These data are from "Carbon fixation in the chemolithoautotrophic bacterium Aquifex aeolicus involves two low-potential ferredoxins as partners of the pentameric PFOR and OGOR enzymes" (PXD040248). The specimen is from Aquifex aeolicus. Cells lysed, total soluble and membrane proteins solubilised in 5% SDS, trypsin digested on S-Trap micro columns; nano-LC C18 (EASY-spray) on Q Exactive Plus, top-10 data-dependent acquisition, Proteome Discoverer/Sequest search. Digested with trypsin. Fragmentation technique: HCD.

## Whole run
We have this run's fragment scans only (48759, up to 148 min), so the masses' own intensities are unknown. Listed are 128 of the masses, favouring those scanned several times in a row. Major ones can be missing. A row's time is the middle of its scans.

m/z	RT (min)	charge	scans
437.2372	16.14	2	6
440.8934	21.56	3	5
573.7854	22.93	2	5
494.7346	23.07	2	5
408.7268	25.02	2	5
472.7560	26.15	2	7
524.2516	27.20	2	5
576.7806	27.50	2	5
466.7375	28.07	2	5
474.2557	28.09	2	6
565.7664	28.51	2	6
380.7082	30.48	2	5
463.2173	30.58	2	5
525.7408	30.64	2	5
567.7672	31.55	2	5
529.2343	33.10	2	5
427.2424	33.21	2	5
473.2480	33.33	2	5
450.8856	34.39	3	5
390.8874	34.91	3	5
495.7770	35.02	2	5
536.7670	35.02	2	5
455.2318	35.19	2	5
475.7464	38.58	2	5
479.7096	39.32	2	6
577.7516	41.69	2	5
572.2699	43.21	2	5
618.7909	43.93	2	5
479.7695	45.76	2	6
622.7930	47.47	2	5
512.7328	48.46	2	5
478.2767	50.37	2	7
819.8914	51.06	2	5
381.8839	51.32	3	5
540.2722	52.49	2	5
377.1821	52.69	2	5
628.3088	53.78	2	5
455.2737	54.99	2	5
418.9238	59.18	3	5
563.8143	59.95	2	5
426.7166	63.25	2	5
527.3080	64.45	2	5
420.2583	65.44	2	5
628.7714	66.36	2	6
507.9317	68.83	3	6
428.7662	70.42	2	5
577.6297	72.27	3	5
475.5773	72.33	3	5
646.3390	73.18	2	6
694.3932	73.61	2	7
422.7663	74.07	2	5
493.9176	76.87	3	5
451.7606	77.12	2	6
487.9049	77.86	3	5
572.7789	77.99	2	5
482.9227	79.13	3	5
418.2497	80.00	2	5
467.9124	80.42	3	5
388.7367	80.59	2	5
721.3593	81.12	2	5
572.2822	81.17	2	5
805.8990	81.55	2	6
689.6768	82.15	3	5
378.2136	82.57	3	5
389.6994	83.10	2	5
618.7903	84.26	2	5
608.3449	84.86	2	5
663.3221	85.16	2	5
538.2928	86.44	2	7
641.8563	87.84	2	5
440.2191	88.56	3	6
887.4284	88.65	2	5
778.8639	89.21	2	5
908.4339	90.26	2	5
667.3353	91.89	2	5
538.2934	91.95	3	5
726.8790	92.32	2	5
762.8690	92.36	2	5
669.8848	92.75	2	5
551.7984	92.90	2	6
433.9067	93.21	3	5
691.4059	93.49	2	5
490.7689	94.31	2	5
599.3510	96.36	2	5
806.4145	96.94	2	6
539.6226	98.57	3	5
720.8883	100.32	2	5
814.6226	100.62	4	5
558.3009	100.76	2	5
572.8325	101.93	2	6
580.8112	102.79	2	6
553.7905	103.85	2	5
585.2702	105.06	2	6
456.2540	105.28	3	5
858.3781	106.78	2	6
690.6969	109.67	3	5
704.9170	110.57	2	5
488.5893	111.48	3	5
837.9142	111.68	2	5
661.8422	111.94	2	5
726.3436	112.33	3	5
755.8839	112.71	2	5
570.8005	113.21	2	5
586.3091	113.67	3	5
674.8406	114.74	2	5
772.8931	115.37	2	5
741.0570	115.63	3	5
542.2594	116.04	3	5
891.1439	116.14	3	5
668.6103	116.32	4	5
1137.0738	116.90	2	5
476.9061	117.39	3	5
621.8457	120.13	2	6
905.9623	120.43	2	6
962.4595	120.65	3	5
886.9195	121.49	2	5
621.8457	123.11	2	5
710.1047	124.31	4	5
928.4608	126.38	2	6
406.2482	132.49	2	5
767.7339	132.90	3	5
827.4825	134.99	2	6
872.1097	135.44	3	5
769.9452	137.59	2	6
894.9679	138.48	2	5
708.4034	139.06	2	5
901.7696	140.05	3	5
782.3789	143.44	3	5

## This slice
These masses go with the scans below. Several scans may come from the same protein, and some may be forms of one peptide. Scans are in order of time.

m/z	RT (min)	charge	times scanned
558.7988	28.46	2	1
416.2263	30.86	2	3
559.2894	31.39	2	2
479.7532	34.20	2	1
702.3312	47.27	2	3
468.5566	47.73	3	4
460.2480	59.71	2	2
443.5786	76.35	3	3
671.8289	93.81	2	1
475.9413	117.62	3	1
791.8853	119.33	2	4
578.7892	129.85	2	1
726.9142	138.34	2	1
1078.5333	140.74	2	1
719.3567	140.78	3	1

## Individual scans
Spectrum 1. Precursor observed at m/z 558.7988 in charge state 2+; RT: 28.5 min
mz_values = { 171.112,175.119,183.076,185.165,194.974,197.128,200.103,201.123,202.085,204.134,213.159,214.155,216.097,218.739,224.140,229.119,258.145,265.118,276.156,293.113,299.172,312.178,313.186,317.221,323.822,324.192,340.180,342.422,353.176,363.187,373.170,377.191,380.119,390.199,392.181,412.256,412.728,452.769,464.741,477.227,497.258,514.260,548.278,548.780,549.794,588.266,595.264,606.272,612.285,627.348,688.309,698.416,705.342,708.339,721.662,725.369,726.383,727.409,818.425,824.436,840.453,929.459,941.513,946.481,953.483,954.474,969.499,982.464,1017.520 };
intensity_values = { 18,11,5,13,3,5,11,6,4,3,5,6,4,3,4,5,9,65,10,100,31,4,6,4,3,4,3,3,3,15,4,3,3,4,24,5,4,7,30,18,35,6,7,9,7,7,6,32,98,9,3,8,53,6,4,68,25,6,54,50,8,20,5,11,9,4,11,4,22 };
What it could be:
- VAQLVENSEK [firm]
Source protein: Isoleucine--tRNA ligase (ileS, O66651)
Matched peaks:
171.112  b2+
258.145  y2-H2O+
276.156  y2+
299.172  b3+
313.186  int(AQL)
353.176  y6++
363.187  y3+
412.256  b4+
464.741  y8-H2O++
477.227  y4+
549.794  prec-H2O++
588.266  y5-H2O+
606.272  y5+
688.309  y6-NH3+
705.342  y6+
818.425  y7+
929.459  y8-NH3+
946.481  y8+
1017.520  y9+
Another precursor seems to contribute: RVEELVNEK, charge 2, m/z 558.31; its peaks: y3+ 390.199, b4+ 514.260, b5+ 627.348, b7+ 840.453, b8+ 969.499

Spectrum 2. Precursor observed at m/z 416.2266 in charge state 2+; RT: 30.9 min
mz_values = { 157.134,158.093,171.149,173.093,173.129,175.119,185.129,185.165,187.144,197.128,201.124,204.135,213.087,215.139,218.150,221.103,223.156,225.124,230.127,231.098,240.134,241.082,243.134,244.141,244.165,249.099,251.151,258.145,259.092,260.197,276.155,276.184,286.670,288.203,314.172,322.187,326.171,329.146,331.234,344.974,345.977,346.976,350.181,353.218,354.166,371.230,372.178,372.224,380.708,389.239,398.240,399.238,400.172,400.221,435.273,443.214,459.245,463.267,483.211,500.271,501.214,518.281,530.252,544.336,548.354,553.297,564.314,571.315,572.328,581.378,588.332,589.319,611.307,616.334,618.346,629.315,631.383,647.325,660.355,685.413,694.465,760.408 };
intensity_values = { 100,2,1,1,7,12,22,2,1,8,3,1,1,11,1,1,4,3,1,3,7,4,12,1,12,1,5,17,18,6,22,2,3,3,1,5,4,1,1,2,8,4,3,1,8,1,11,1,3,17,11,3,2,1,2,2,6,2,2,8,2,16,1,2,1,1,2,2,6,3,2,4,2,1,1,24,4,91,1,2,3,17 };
What it could be:
- ALEEIEK [good]
Source protein: Isoleucine--tRNA ligase (ileS, O66651)
Matched peaks:
157.134  a2+
185.129  b2+
215.139  int(LE-CO)
225.124  int(LE-H2O)
231.098  int(EE-CO)
241.082  int(EE-H2O)
243.134  int(LE)
258.145  y2-H2O+
259.092  int(EE)
276.155  y2+
314.172  b3+
354.166  int(LEE-H2O)
371.230  y3-H2O+
372.178  int(LEE)
380.708  y6++
389.239  y3+
443.214  b4+
500.271  y4-H2O+
518.281  y4+
629.315  y5-H2O+
647.325  y5+
760.408  y6+

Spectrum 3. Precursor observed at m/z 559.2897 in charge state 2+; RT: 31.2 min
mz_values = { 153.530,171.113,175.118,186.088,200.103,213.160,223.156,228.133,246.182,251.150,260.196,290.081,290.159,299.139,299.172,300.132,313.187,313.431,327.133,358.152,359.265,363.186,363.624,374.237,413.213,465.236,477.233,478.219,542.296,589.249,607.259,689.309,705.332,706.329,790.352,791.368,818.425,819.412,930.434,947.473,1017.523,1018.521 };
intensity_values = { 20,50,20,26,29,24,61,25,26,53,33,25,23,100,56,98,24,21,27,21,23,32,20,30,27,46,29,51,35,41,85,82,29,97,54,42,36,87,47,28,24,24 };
Compared with scan 1, the neutral mass is about 0.98 Da heavier. The peaks in common include that scan's b2+, b3+ and y3+. Shifted by that mass: scan 1's y4+ to 478.219, y5+ to 607.259, y6+ to 706.329, y7+ to 819.412, y8+ to 947.473.
What it could be:
- VAQLVEN[+0.9840]SEK [firm]
Source protein: Isoleucine--tRNA ligase (ileS, O66651)
Matched peaks:
171.113  b2+
200.103  int(AQ)
213.160  int(LV)
299.172  b3+
313.187  int(AQL)
363.186  y3+
465.236  y8-H2O++
478.219  y4+
589.249  y5-H2O+
607.259  y5+
706.329  y6+
819.412  y7+
947.473  y8+

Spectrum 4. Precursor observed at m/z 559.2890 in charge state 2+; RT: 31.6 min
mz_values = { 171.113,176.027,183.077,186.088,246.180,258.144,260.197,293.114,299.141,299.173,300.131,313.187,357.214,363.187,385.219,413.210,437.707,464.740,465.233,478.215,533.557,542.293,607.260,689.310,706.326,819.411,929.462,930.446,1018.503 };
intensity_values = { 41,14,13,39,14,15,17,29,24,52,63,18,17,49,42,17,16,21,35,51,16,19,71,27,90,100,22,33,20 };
Same precursor as scan 3 and at about the same time. Recurring here: scan 3's b2+, b3+, y3+, y4+, y5+, y6+ and y7+.
What it could be:
- VAQLVEN[+0.9840]SEK [firm]
Source protein: Isoleucine--tRNA ligase (ileS, O66651)
Matched peaks:
171.113  b2+
258.144  y2-H2O+
299.173  b3+
313.187  int(AQL)
363.187  y3+
465.233  y8-H2O++
478.215  y4+
607.260  y5+
706.326  y6+
819.411  y7+
929.462  y8-H2O+
930.446  y8-NH3+
1018.503  y9+

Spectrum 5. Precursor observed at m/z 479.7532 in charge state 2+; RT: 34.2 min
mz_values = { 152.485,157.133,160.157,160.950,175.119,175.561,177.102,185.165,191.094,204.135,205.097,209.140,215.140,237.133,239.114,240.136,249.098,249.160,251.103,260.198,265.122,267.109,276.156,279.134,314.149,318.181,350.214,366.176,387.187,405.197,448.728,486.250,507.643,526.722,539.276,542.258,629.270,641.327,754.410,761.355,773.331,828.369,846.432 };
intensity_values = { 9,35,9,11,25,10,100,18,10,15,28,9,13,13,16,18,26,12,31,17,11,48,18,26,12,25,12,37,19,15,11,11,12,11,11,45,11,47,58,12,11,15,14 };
What it could be:
- GFLVHEEK [firm]
Source protein: Isoleucine--tRNA ligase (ileS, O66651)
Matched peaks:
177.102  a2+
205.097  b2+
276.156  y2+
318.181  b3+
366.176  int(VHE)
387.187  y3-H2O+
405.197  y3+
542.258  y4+
641.327  y5+
754.410  y6+

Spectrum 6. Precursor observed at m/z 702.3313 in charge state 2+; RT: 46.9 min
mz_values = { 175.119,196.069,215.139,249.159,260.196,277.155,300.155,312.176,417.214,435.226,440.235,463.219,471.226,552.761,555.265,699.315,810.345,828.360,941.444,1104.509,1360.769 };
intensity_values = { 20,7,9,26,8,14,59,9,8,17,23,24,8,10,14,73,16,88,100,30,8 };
What it could be:
- ADLYLEGSDQHR [firm]
Source protein: Isoleucine--tRNA ligase (ileS, O66651)
Matched peaks:
175.119  y1+
249.159  int(LY-CO)
277.155  int(LY)
300.155  b3+
312.176  y2+
435.226  a4+
440.235  y3+
463.219  b4+
471.226  y8++
552.761  y9++
555.265  y4+
699.315  y6+
810.345  y7-H2O+
828.360  y7+
941.444  y8+
1104.509  y9+

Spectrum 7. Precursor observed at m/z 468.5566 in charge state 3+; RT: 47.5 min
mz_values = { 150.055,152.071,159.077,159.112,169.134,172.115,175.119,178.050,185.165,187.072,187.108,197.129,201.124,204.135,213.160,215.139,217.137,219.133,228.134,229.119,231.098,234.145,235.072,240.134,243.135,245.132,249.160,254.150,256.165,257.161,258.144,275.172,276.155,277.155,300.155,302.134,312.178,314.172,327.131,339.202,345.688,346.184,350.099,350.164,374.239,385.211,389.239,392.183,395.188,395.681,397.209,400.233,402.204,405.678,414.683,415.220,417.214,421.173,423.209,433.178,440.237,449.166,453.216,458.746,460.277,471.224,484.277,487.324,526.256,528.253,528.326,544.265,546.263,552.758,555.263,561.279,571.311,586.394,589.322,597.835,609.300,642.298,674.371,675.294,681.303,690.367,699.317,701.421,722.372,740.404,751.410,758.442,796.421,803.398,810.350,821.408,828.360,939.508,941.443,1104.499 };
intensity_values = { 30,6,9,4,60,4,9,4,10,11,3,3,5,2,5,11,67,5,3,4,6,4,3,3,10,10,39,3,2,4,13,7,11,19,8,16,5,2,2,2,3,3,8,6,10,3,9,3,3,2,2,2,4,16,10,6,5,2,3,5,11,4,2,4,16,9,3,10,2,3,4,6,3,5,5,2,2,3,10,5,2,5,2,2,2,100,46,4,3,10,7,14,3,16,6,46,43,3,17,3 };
Same neutral mass as scan 6, at another charge. Shared peaks include scan 6's y3+, y4+, y6+, y7+, y8+, y8++, y9+ and y9++.
What it could be:
- ADLYLEGSDQHR [firm]
Source protein: Isoleucine--tRNA ligase (ileS, O66651)
Matched peaks:
159.077  a2+
175.119  y1+
187.072  b2+
300.155  b3+
312.178  y2+
350.164  y6++
392.183  int(DLY)
405.678  y7-H2O++
414.683  y7++
423.209  y3-NH3+
440.237  y3+
471.224  y8++
552.758  y9++
555.263  y4+
609.300  y10++
642.298  y5+
681.303  y6-H2O+
699.317  y6+
810.350  y7-H2O+
828.360  y7+
941.443  y8+
1104.499  y9+
Another precursor seems to contribute: IMTEALEK, charge 2, m/z 467.75; its peaks: b2+ 245.132, y2+ 276.155, y3+ 389.239, y4+ 460.277, b5+ 546.263, y5+ 589.322, y6+ 690.367, y7+ 821.408

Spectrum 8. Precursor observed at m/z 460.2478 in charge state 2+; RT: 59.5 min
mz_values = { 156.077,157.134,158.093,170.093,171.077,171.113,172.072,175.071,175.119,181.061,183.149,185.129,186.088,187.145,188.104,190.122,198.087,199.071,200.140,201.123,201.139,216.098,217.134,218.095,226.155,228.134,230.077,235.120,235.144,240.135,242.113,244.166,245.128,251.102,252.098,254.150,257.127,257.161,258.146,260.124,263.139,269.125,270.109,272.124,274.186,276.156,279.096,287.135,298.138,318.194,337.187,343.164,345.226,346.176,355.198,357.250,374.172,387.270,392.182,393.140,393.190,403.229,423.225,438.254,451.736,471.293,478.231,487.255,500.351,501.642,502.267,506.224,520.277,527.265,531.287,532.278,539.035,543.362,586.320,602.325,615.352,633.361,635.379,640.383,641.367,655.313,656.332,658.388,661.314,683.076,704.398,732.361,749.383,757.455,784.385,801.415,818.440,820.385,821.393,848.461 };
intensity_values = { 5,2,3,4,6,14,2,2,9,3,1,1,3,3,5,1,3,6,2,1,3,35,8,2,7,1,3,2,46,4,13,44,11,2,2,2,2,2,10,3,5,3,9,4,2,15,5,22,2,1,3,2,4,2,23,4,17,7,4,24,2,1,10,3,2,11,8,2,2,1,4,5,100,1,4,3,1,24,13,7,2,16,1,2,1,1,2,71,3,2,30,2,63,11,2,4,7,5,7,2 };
What it could be:
- TNALPFEK [firm]
Source protein: Isoleucine--tRNA ligase (ileS, O66651)
Matched peaks:
188.104  a2+
198.087  b2-H2O+
199.071  b2-NH3+
216.098  b2+
258.146  y2-H2O+
269.125  b3-H2O+
270.109  b3-NH3+
276.156  y2+
287.135  b3+
374.172  int(PFE)
423.225  y3+
451.736  prec-NH3++
487.255  int(LPFE)
502.267  y4-H2O+
520.277  y4+
615.352  y5-H2O+
633.361  y5+
704.398  y6+
801.415  y7-NH3+
818.440  y7+
Another precursor seems to contribute: YVDGVIVR, charge 2, m/z 460.76; its peaks: y1+ 175.119, b2+ 263.139, y2+ 274.186, y3+ 387.270, y5+ 543.362, y6+ 658.388, y7+ 757.455

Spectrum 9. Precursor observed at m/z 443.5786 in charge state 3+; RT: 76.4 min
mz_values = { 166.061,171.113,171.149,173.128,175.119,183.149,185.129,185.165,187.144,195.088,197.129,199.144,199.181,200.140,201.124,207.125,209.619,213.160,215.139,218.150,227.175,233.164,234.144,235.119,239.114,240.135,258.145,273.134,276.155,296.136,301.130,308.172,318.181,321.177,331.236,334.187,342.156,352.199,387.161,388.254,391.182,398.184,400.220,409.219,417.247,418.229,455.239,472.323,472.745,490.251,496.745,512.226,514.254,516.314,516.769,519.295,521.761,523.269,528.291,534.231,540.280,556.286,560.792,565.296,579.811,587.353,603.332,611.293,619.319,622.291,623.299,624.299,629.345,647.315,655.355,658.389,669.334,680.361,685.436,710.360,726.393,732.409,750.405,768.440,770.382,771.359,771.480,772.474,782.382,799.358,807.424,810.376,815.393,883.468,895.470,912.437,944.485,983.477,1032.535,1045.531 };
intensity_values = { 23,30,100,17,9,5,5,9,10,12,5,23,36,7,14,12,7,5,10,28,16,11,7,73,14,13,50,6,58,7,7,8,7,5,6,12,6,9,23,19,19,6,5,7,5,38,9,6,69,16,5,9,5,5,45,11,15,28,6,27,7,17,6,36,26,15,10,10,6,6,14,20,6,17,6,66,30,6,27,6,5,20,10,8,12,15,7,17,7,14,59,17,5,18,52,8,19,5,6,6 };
What it could be:
- AVLTHGFIVDEK [firm]
Source protein: Isoleucine--tRNA ligase (ileS, O66651)
Matched peaks:
171.113  b2+
258.145  y2-H2O+
276.155  y2+
296.136  int(THG)
318.181  int(GFI)
334.187  int(LTH-H2O)
342.156  int(HGF)
352.199  int(LTH)
391.182  y3+
409.219  int(LTHG)
417.247  int(GFIV)
455.239  int(HGFI)
472.745  y8++
490.251  y4+
523.269  y9++
579.811  y10++
603.332  y5+
629.345  y11++
726.393  b7+
750.405  y6+
807.424  y7+
944.485  y8+
1045.531  y9+

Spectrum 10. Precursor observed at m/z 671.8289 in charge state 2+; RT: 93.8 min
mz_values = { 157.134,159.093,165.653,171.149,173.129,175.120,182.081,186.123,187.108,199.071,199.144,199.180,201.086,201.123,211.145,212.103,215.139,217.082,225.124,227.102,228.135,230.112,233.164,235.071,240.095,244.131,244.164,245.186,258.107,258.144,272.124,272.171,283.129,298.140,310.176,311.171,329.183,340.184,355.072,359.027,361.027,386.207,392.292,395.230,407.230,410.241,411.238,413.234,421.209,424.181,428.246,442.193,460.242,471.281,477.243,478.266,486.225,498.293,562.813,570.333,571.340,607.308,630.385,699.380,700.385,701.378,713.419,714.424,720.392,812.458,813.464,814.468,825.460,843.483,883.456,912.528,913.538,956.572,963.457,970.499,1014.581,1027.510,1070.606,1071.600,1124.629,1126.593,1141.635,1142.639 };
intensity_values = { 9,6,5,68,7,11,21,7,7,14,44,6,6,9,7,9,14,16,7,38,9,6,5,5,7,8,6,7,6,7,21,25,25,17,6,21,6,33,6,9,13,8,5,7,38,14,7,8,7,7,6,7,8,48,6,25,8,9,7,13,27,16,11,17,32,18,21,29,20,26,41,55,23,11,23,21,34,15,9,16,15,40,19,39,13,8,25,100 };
What it could be:
- ESVGSYLEAPYK [firm]
Source protein: Isoleucine--tRNA ligase (ileS, O66651)
Matched peaks:
199.071  b2-H2O+
217.082  b2+
298.140  b3-H2O+
310.176  y2+
407.230  y3+
442.193  b5-H2O+
478.266  y4+
607.308  y5+
720.392  y6+
883.456  y7+
1027.510  y9+

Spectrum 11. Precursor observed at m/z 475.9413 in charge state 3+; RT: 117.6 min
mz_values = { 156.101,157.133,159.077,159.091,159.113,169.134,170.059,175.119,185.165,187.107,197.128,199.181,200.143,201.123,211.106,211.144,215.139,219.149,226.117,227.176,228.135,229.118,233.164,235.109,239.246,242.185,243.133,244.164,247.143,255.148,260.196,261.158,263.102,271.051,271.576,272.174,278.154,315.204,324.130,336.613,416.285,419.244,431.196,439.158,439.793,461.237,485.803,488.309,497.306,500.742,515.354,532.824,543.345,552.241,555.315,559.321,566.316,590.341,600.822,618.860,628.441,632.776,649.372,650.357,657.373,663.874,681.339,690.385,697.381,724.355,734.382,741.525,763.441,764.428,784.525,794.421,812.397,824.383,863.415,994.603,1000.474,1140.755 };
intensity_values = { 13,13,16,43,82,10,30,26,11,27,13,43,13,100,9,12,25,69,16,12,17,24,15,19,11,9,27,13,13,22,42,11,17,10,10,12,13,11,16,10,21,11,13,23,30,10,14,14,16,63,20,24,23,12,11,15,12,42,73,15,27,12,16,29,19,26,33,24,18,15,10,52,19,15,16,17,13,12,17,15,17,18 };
What it could be:
- VFDAN[+0.9840]HLIVGVLK [firm]
Source protein: Isoleucine--tRNA ligase (ileS, O66651)
Matched peaks:
219.149  a2+
242.185  y2-H2O+
247.143  b2+
260.196  y2+
324.130  int(AN[+0.9840]H)
416.285  y4+
439.158  int(DAN[+0.9840]H)
439.793  y8++
497.306  y9++
515.354  y5+
532.824  y10++
590.341  y11++
628.441  y6+
663.874  y12++
741.525  y7+

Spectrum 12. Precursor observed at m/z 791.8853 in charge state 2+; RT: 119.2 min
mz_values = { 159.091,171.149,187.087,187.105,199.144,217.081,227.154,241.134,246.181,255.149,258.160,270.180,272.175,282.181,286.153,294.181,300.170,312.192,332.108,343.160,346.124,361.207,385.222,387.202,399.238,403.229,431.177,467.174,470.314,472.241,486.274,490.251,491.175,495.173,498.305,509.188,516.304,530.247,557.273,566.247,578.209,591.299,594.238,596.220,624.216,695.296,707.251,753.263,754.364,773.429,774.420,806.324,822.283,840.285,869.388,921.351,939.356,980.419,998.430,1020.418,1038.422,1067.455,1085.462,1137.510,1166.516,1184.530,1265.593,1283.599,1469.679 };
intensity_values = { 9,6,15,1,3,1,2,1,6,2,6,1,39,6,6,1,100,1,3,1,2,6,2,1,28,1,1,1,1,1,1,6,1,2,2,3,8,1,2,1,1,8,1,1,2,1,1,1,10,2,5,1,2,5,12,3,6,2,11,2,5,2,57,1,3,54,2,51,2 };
What it could be:
- LWVVSEDYTEDVK [firm]
Source protein: Isoleucine--tRNA ligase (ileS, O66651)
Matched peaks:
159.091  W immonium
171.149  int(VV-CO)
199.144  int(VV)
217.081  int(SE)
246.181  y2+
258.160  int(WV-CO)
272.175  a2+
286.153  int(WV)
300.170  b2+
332.108  int(SED)
346.124  int(TED)
361.207  y3+
385.222  int(WVV)
399.238  b3+
431.177  int(VSED)
470.314  a4+
472.241  y4-H2O+
490.251  y4+
495.173  int(SEDY)
498.305  b4+
509.188  int(EDYT)
591.299  y5+
754.364  y6+
869.388  y7+
980.419  y8-H2O+
998.430  y8+
1067.455  y9-H2O+
1085.462  y9+
1166.516  y10-H2O+
1184.530  y10+
1265.593  y11-H2O+
1283.599  y11+
1469.679  y12+

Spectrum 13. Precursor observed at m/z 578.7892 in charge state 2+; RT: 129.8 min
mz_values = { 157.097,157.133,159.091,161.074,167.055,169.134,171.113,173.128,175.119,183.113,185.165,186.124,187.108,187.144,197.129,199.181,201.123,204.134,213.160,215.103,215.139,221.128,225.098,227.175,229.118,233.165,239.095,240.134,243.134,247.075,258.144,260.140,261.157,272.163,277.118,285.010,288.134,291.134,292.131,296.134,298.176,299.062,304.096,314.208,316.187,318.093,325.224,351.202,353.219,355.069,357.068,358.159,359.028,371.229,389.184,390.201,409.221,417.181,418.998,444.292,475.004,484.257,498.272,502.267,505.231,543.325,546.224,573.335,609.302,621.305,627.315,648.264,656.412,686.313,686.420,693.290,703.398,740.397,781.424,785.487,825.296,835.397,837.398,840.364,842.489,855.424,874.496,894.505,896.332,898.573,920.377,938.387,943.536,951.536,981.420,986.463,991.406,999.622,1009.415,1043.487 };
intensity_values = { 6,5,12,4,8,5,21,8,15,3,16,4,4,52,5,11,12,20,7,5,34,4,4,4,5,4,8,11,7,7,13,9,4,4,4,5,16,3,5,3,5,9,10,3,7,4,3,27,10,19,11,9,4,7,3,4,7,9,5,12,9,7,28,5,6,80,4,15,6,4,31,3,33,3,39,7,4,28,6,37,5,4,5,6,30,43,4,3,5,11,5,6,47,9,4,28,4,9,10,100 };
What it could be:
- IGMDIEFFGK [firm]
Source protein: Isoleucine--tRNA ligase (ileS, O66651)
Matched peaks:
171.113  b2+
186.124  y2-H2O+
187.108  y2-NH3+
204.134  y2+
304.096  int(GMD)
351.202  y3+
358.159  int(DIE)
389.184  a4+
390.201  int(IEF)
417.181  b4+
498.272  y4+
505.231  int(DIEF)
609.302  y5-H2O+
627.315  y5+
740.397  y6+
855.424  y7+
986.463  y8+
1043.487  y9+

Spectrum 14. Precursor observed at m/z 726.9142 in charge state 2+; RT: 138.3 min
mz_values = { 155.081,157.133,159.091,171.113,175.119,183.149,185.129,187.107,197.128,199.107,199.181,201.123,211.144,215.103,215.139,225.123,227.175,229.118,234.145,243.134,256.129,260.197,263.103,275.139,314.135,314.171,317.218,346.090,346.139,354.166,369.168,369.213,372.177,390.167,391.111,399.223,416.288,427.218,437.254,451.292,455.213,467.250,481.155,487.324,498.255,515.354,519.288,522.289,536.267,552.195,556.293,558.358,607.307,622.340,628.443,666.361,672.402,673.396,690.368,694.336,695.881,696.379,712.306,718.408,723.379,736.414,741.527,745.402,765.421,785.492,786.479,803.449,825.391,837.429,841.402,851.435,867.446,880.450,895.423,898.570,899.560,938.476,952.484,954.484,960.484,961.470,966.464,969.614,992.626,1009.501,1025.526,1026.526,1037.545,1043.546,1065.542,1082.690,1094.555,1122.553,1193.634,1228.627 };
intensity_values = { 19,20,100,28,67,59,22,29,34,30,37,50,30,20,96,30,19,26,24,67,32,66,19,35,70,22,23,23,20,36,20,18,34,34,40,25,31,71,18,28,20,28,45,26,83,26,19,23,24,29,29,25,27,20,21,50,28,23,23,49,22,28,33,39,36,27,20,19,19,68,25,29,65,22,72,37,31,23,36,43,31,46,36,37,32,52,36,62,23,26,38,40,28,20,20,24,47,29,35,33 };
Compared with scan 11, the neutral mass is about 27.01 Da heavier. The peaks in common include that scan's y2+, y4+, y5+, y6+ and y7+.
What it could be:
- [+27.9949]-VFDANHLIVGVLK [fair]
Source protein: Isoleucine--tRNA ligase (ileS, O66651), if the peptide is right
Matched peaks:
260.197  y2+
275.139  b2+
390.167  b3+
416.288  y4+
515.354  y5+
628.443  y6+
712.306  b6+
718.408  prec-NH3++
741.527  y7+
825.391  b7+
938.476  b8+
992.626  y9+
1037.545  b9+
1094.555  b10+
1193.634  b11+

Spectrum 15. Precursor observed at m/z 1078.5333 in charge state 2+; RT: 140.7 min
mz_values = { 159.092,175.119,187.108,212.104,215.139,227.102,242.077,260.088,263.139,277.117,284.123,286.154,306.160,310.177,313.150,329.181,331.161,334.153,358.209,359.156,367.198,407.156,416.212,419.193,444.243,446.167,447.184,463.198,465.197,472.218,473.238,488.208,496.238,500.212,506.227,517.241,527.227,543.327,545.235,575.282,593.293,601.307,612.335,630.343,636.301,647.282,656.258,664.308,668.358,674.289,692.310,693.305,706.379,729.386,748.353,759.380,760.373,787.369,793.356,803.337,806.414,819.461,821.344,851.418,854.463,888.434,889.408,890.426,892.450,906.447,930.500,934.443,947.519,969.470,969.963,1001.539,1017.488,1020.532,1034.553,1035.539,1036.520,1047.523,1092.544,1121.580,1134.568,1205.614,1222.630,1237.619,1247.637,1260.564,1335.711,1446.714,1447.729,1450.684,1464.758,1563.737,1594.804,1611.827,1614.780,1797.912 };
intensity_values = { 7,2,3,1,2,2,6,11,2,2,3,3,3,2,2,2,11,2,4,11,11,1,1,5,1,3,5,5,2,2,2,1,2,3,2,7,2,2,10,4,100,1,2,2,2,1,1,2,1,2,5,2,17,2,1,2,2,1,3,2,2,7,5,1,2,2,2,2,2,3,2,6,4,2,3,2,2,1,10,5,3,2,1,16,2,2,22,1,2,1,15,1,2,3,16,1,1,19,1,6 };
What it could be:
- GSDVWFELTSSQLLPEGYK [firm]
Source protein: Isoleucine--tRNA ligase (ileS, O66651)
Matched peaks:
159.092  W immonium
215.139  int(LT)
227.102  int(PE)
242.077  b3-H2O+
260.088  b3+
277.117  int(FE)
284.123  int(PEG)
286.154  int(VW)
306.160  int(WF-CO)
310.177  y2+
329.181  int(SQL)
331.161  a4+
334.153  int(WF)
359.156  b4+
367.198  y3+
416.212  int(SSQL)
447.184  int(PEGY)
463.198  int(WFE)
496.238  y4+
517.241  a5+
527.227  b5-H2O+
545.235  b5+
575.282  y5-H2O+
593.293  y5+
664.308  a6+
668.358  y12++
674.289  b6-H2O+
692.310  b6+
706.379  y6+
793.356  a7+
803.337  b7-H2O+
806.414  y14++
819.461  y7+
821.344  b7+
930.500  y8-NH3+
947.519  y8+
1034.553  y9+
1121.580  y10+
1205.614  y11-NH3+
1222.630  y11+
1335.711  y12+
1447.729  y13-NH3+
1450.684  b13+
1464.758  y13+
1594.804  y14-NH3+
1611.827  y14+
1797.912  y15+

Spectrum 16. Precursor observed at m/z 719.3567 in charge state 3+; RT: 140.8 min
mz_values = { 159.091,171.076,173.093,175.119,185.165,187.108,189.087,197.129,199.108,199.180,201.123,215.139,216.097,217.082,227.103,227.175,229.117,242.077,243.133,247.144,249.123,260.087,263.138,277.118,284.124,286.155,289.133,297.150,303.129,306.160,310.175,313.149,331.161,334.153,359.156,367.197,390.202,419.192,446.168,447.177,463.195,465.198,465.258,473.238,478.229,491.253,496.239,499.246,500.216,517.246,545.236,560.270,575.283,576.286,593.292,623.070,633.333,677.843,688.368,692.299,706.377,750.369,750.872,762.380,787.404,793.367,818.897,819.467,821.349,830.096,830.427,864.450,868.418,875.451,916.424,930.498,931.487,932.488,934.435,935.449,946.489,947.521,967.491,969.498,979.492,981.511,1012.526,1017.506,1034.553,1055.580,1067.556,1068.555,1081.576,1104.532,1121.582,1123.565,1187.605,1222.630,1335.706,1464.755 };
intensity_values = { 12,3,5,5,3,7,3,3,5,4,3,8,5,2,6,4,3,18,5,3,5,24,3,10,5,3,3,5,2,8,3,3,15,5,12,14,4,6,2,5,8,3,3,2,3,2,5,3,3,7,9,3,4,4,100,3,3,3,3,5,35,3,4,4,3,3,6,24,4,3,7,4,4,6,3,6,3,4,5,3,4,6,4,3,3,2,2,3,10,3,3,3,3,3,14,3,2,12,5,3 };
Same neutral mass as scan 15, in a different charge state and at about the same time. The peaks in common include scan 15's y6+, y7+, y8+, y9+, y10+, y11+, y12+ and y13+.
What it could be:
- GSDVWFELTSSQLLPEGYK [firm]
Source protein: Isoleucine--tRNA ligase (ileS, O66651)
Matched peaks:
159.091  W immonium
171.076  int(TS-H2O)
189.087  int(TS)
197.129  int(LT-H2O)
199.108  int(PE-CO)
199.180  int(LL-CO)
215.139  int(LT)
216.097  int(SQ)
227.103  int(PE)
227.175  int(LL)
242.077  b3-H2O+
243.133  int(EL)
249.123  int(FE-CO)
260.087  b3+
277.118  int(FE)
284.124  int(PEG)
286.155  int(VW)
297.150  y5++
303.129  int(SSQ)
306.160  int(WF-CO)
310.175  y2+
331.161  a4+
334.153  int(WF)
359.156  b4+
367.197  y3+
390.202  int(FEL)
463.195  int(WFE)
465.258  y8-H2O++
478.229  y4-H2O+
491.253  int(FELT)
496.239  y4+
545.236  b5+
575.283  y5-H2O+
593.292  y5+
688.368  y6-H2O+
692.299  b6+
706.377  y6+
819.467  y7+
821.349  b7+
916.424  b8-H2O+
930.498  y8-NH3+
934.435  b8+
947.521  y8+
1034.553  y9+
1121.582  y10+
1222.630  y11+
1335.706  y12+
1464.755  y13+

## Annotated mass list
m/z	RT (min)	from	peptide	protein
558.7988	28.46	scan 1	VAQLVENSEK	ileS
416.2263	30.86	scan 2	ALEEIEK	ileS
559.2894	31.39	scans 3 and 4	VAQLVEN[+0.9840]SEK	ileS
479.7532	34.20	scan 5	GFLVHEEK	ileS
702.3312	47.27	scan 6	ADLYLEGSDQHR	ileS
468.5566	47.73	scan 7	ADLYLEGSDQHR	ileS
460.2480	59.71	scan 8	TNALPFEK	ileS
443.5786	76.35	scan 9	AVLTHGFIVDEK	ileS
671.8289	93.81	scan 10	ESVGSYLEAPYK	ileS
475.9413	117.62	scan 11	VFDAN[+0.9840]HLIVGVLK	ileS
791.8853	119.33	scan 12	LWVVSEDYTEDVK	ileS
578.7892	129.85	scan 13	IGMDIEFFGK	ileS
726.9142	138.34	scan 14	[+27.9949]-VFDANHLIVGVLK (uncertain)	ileS, if the peptide is right
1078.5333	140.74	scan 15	GSDVWFELTSSQLLPEGYK	ileS
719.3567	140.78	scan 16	GSDVWFELTSSQLLPEGYK	ileS

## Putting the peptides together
- Scans 1, 2, 3, 4, 5, 6, 7, 8, 9, 10, 11, 12, 13, 15 and 16: 11 peptides of Isoleucine--tRNA ligase (ileS, O66651). These scans cover residues 389-401, 404-411, 436-445, 451-457, 512-540, 578-589, 598-621, 649-661 and 695-702 of its 956 residues. Scan 14 may belong here too.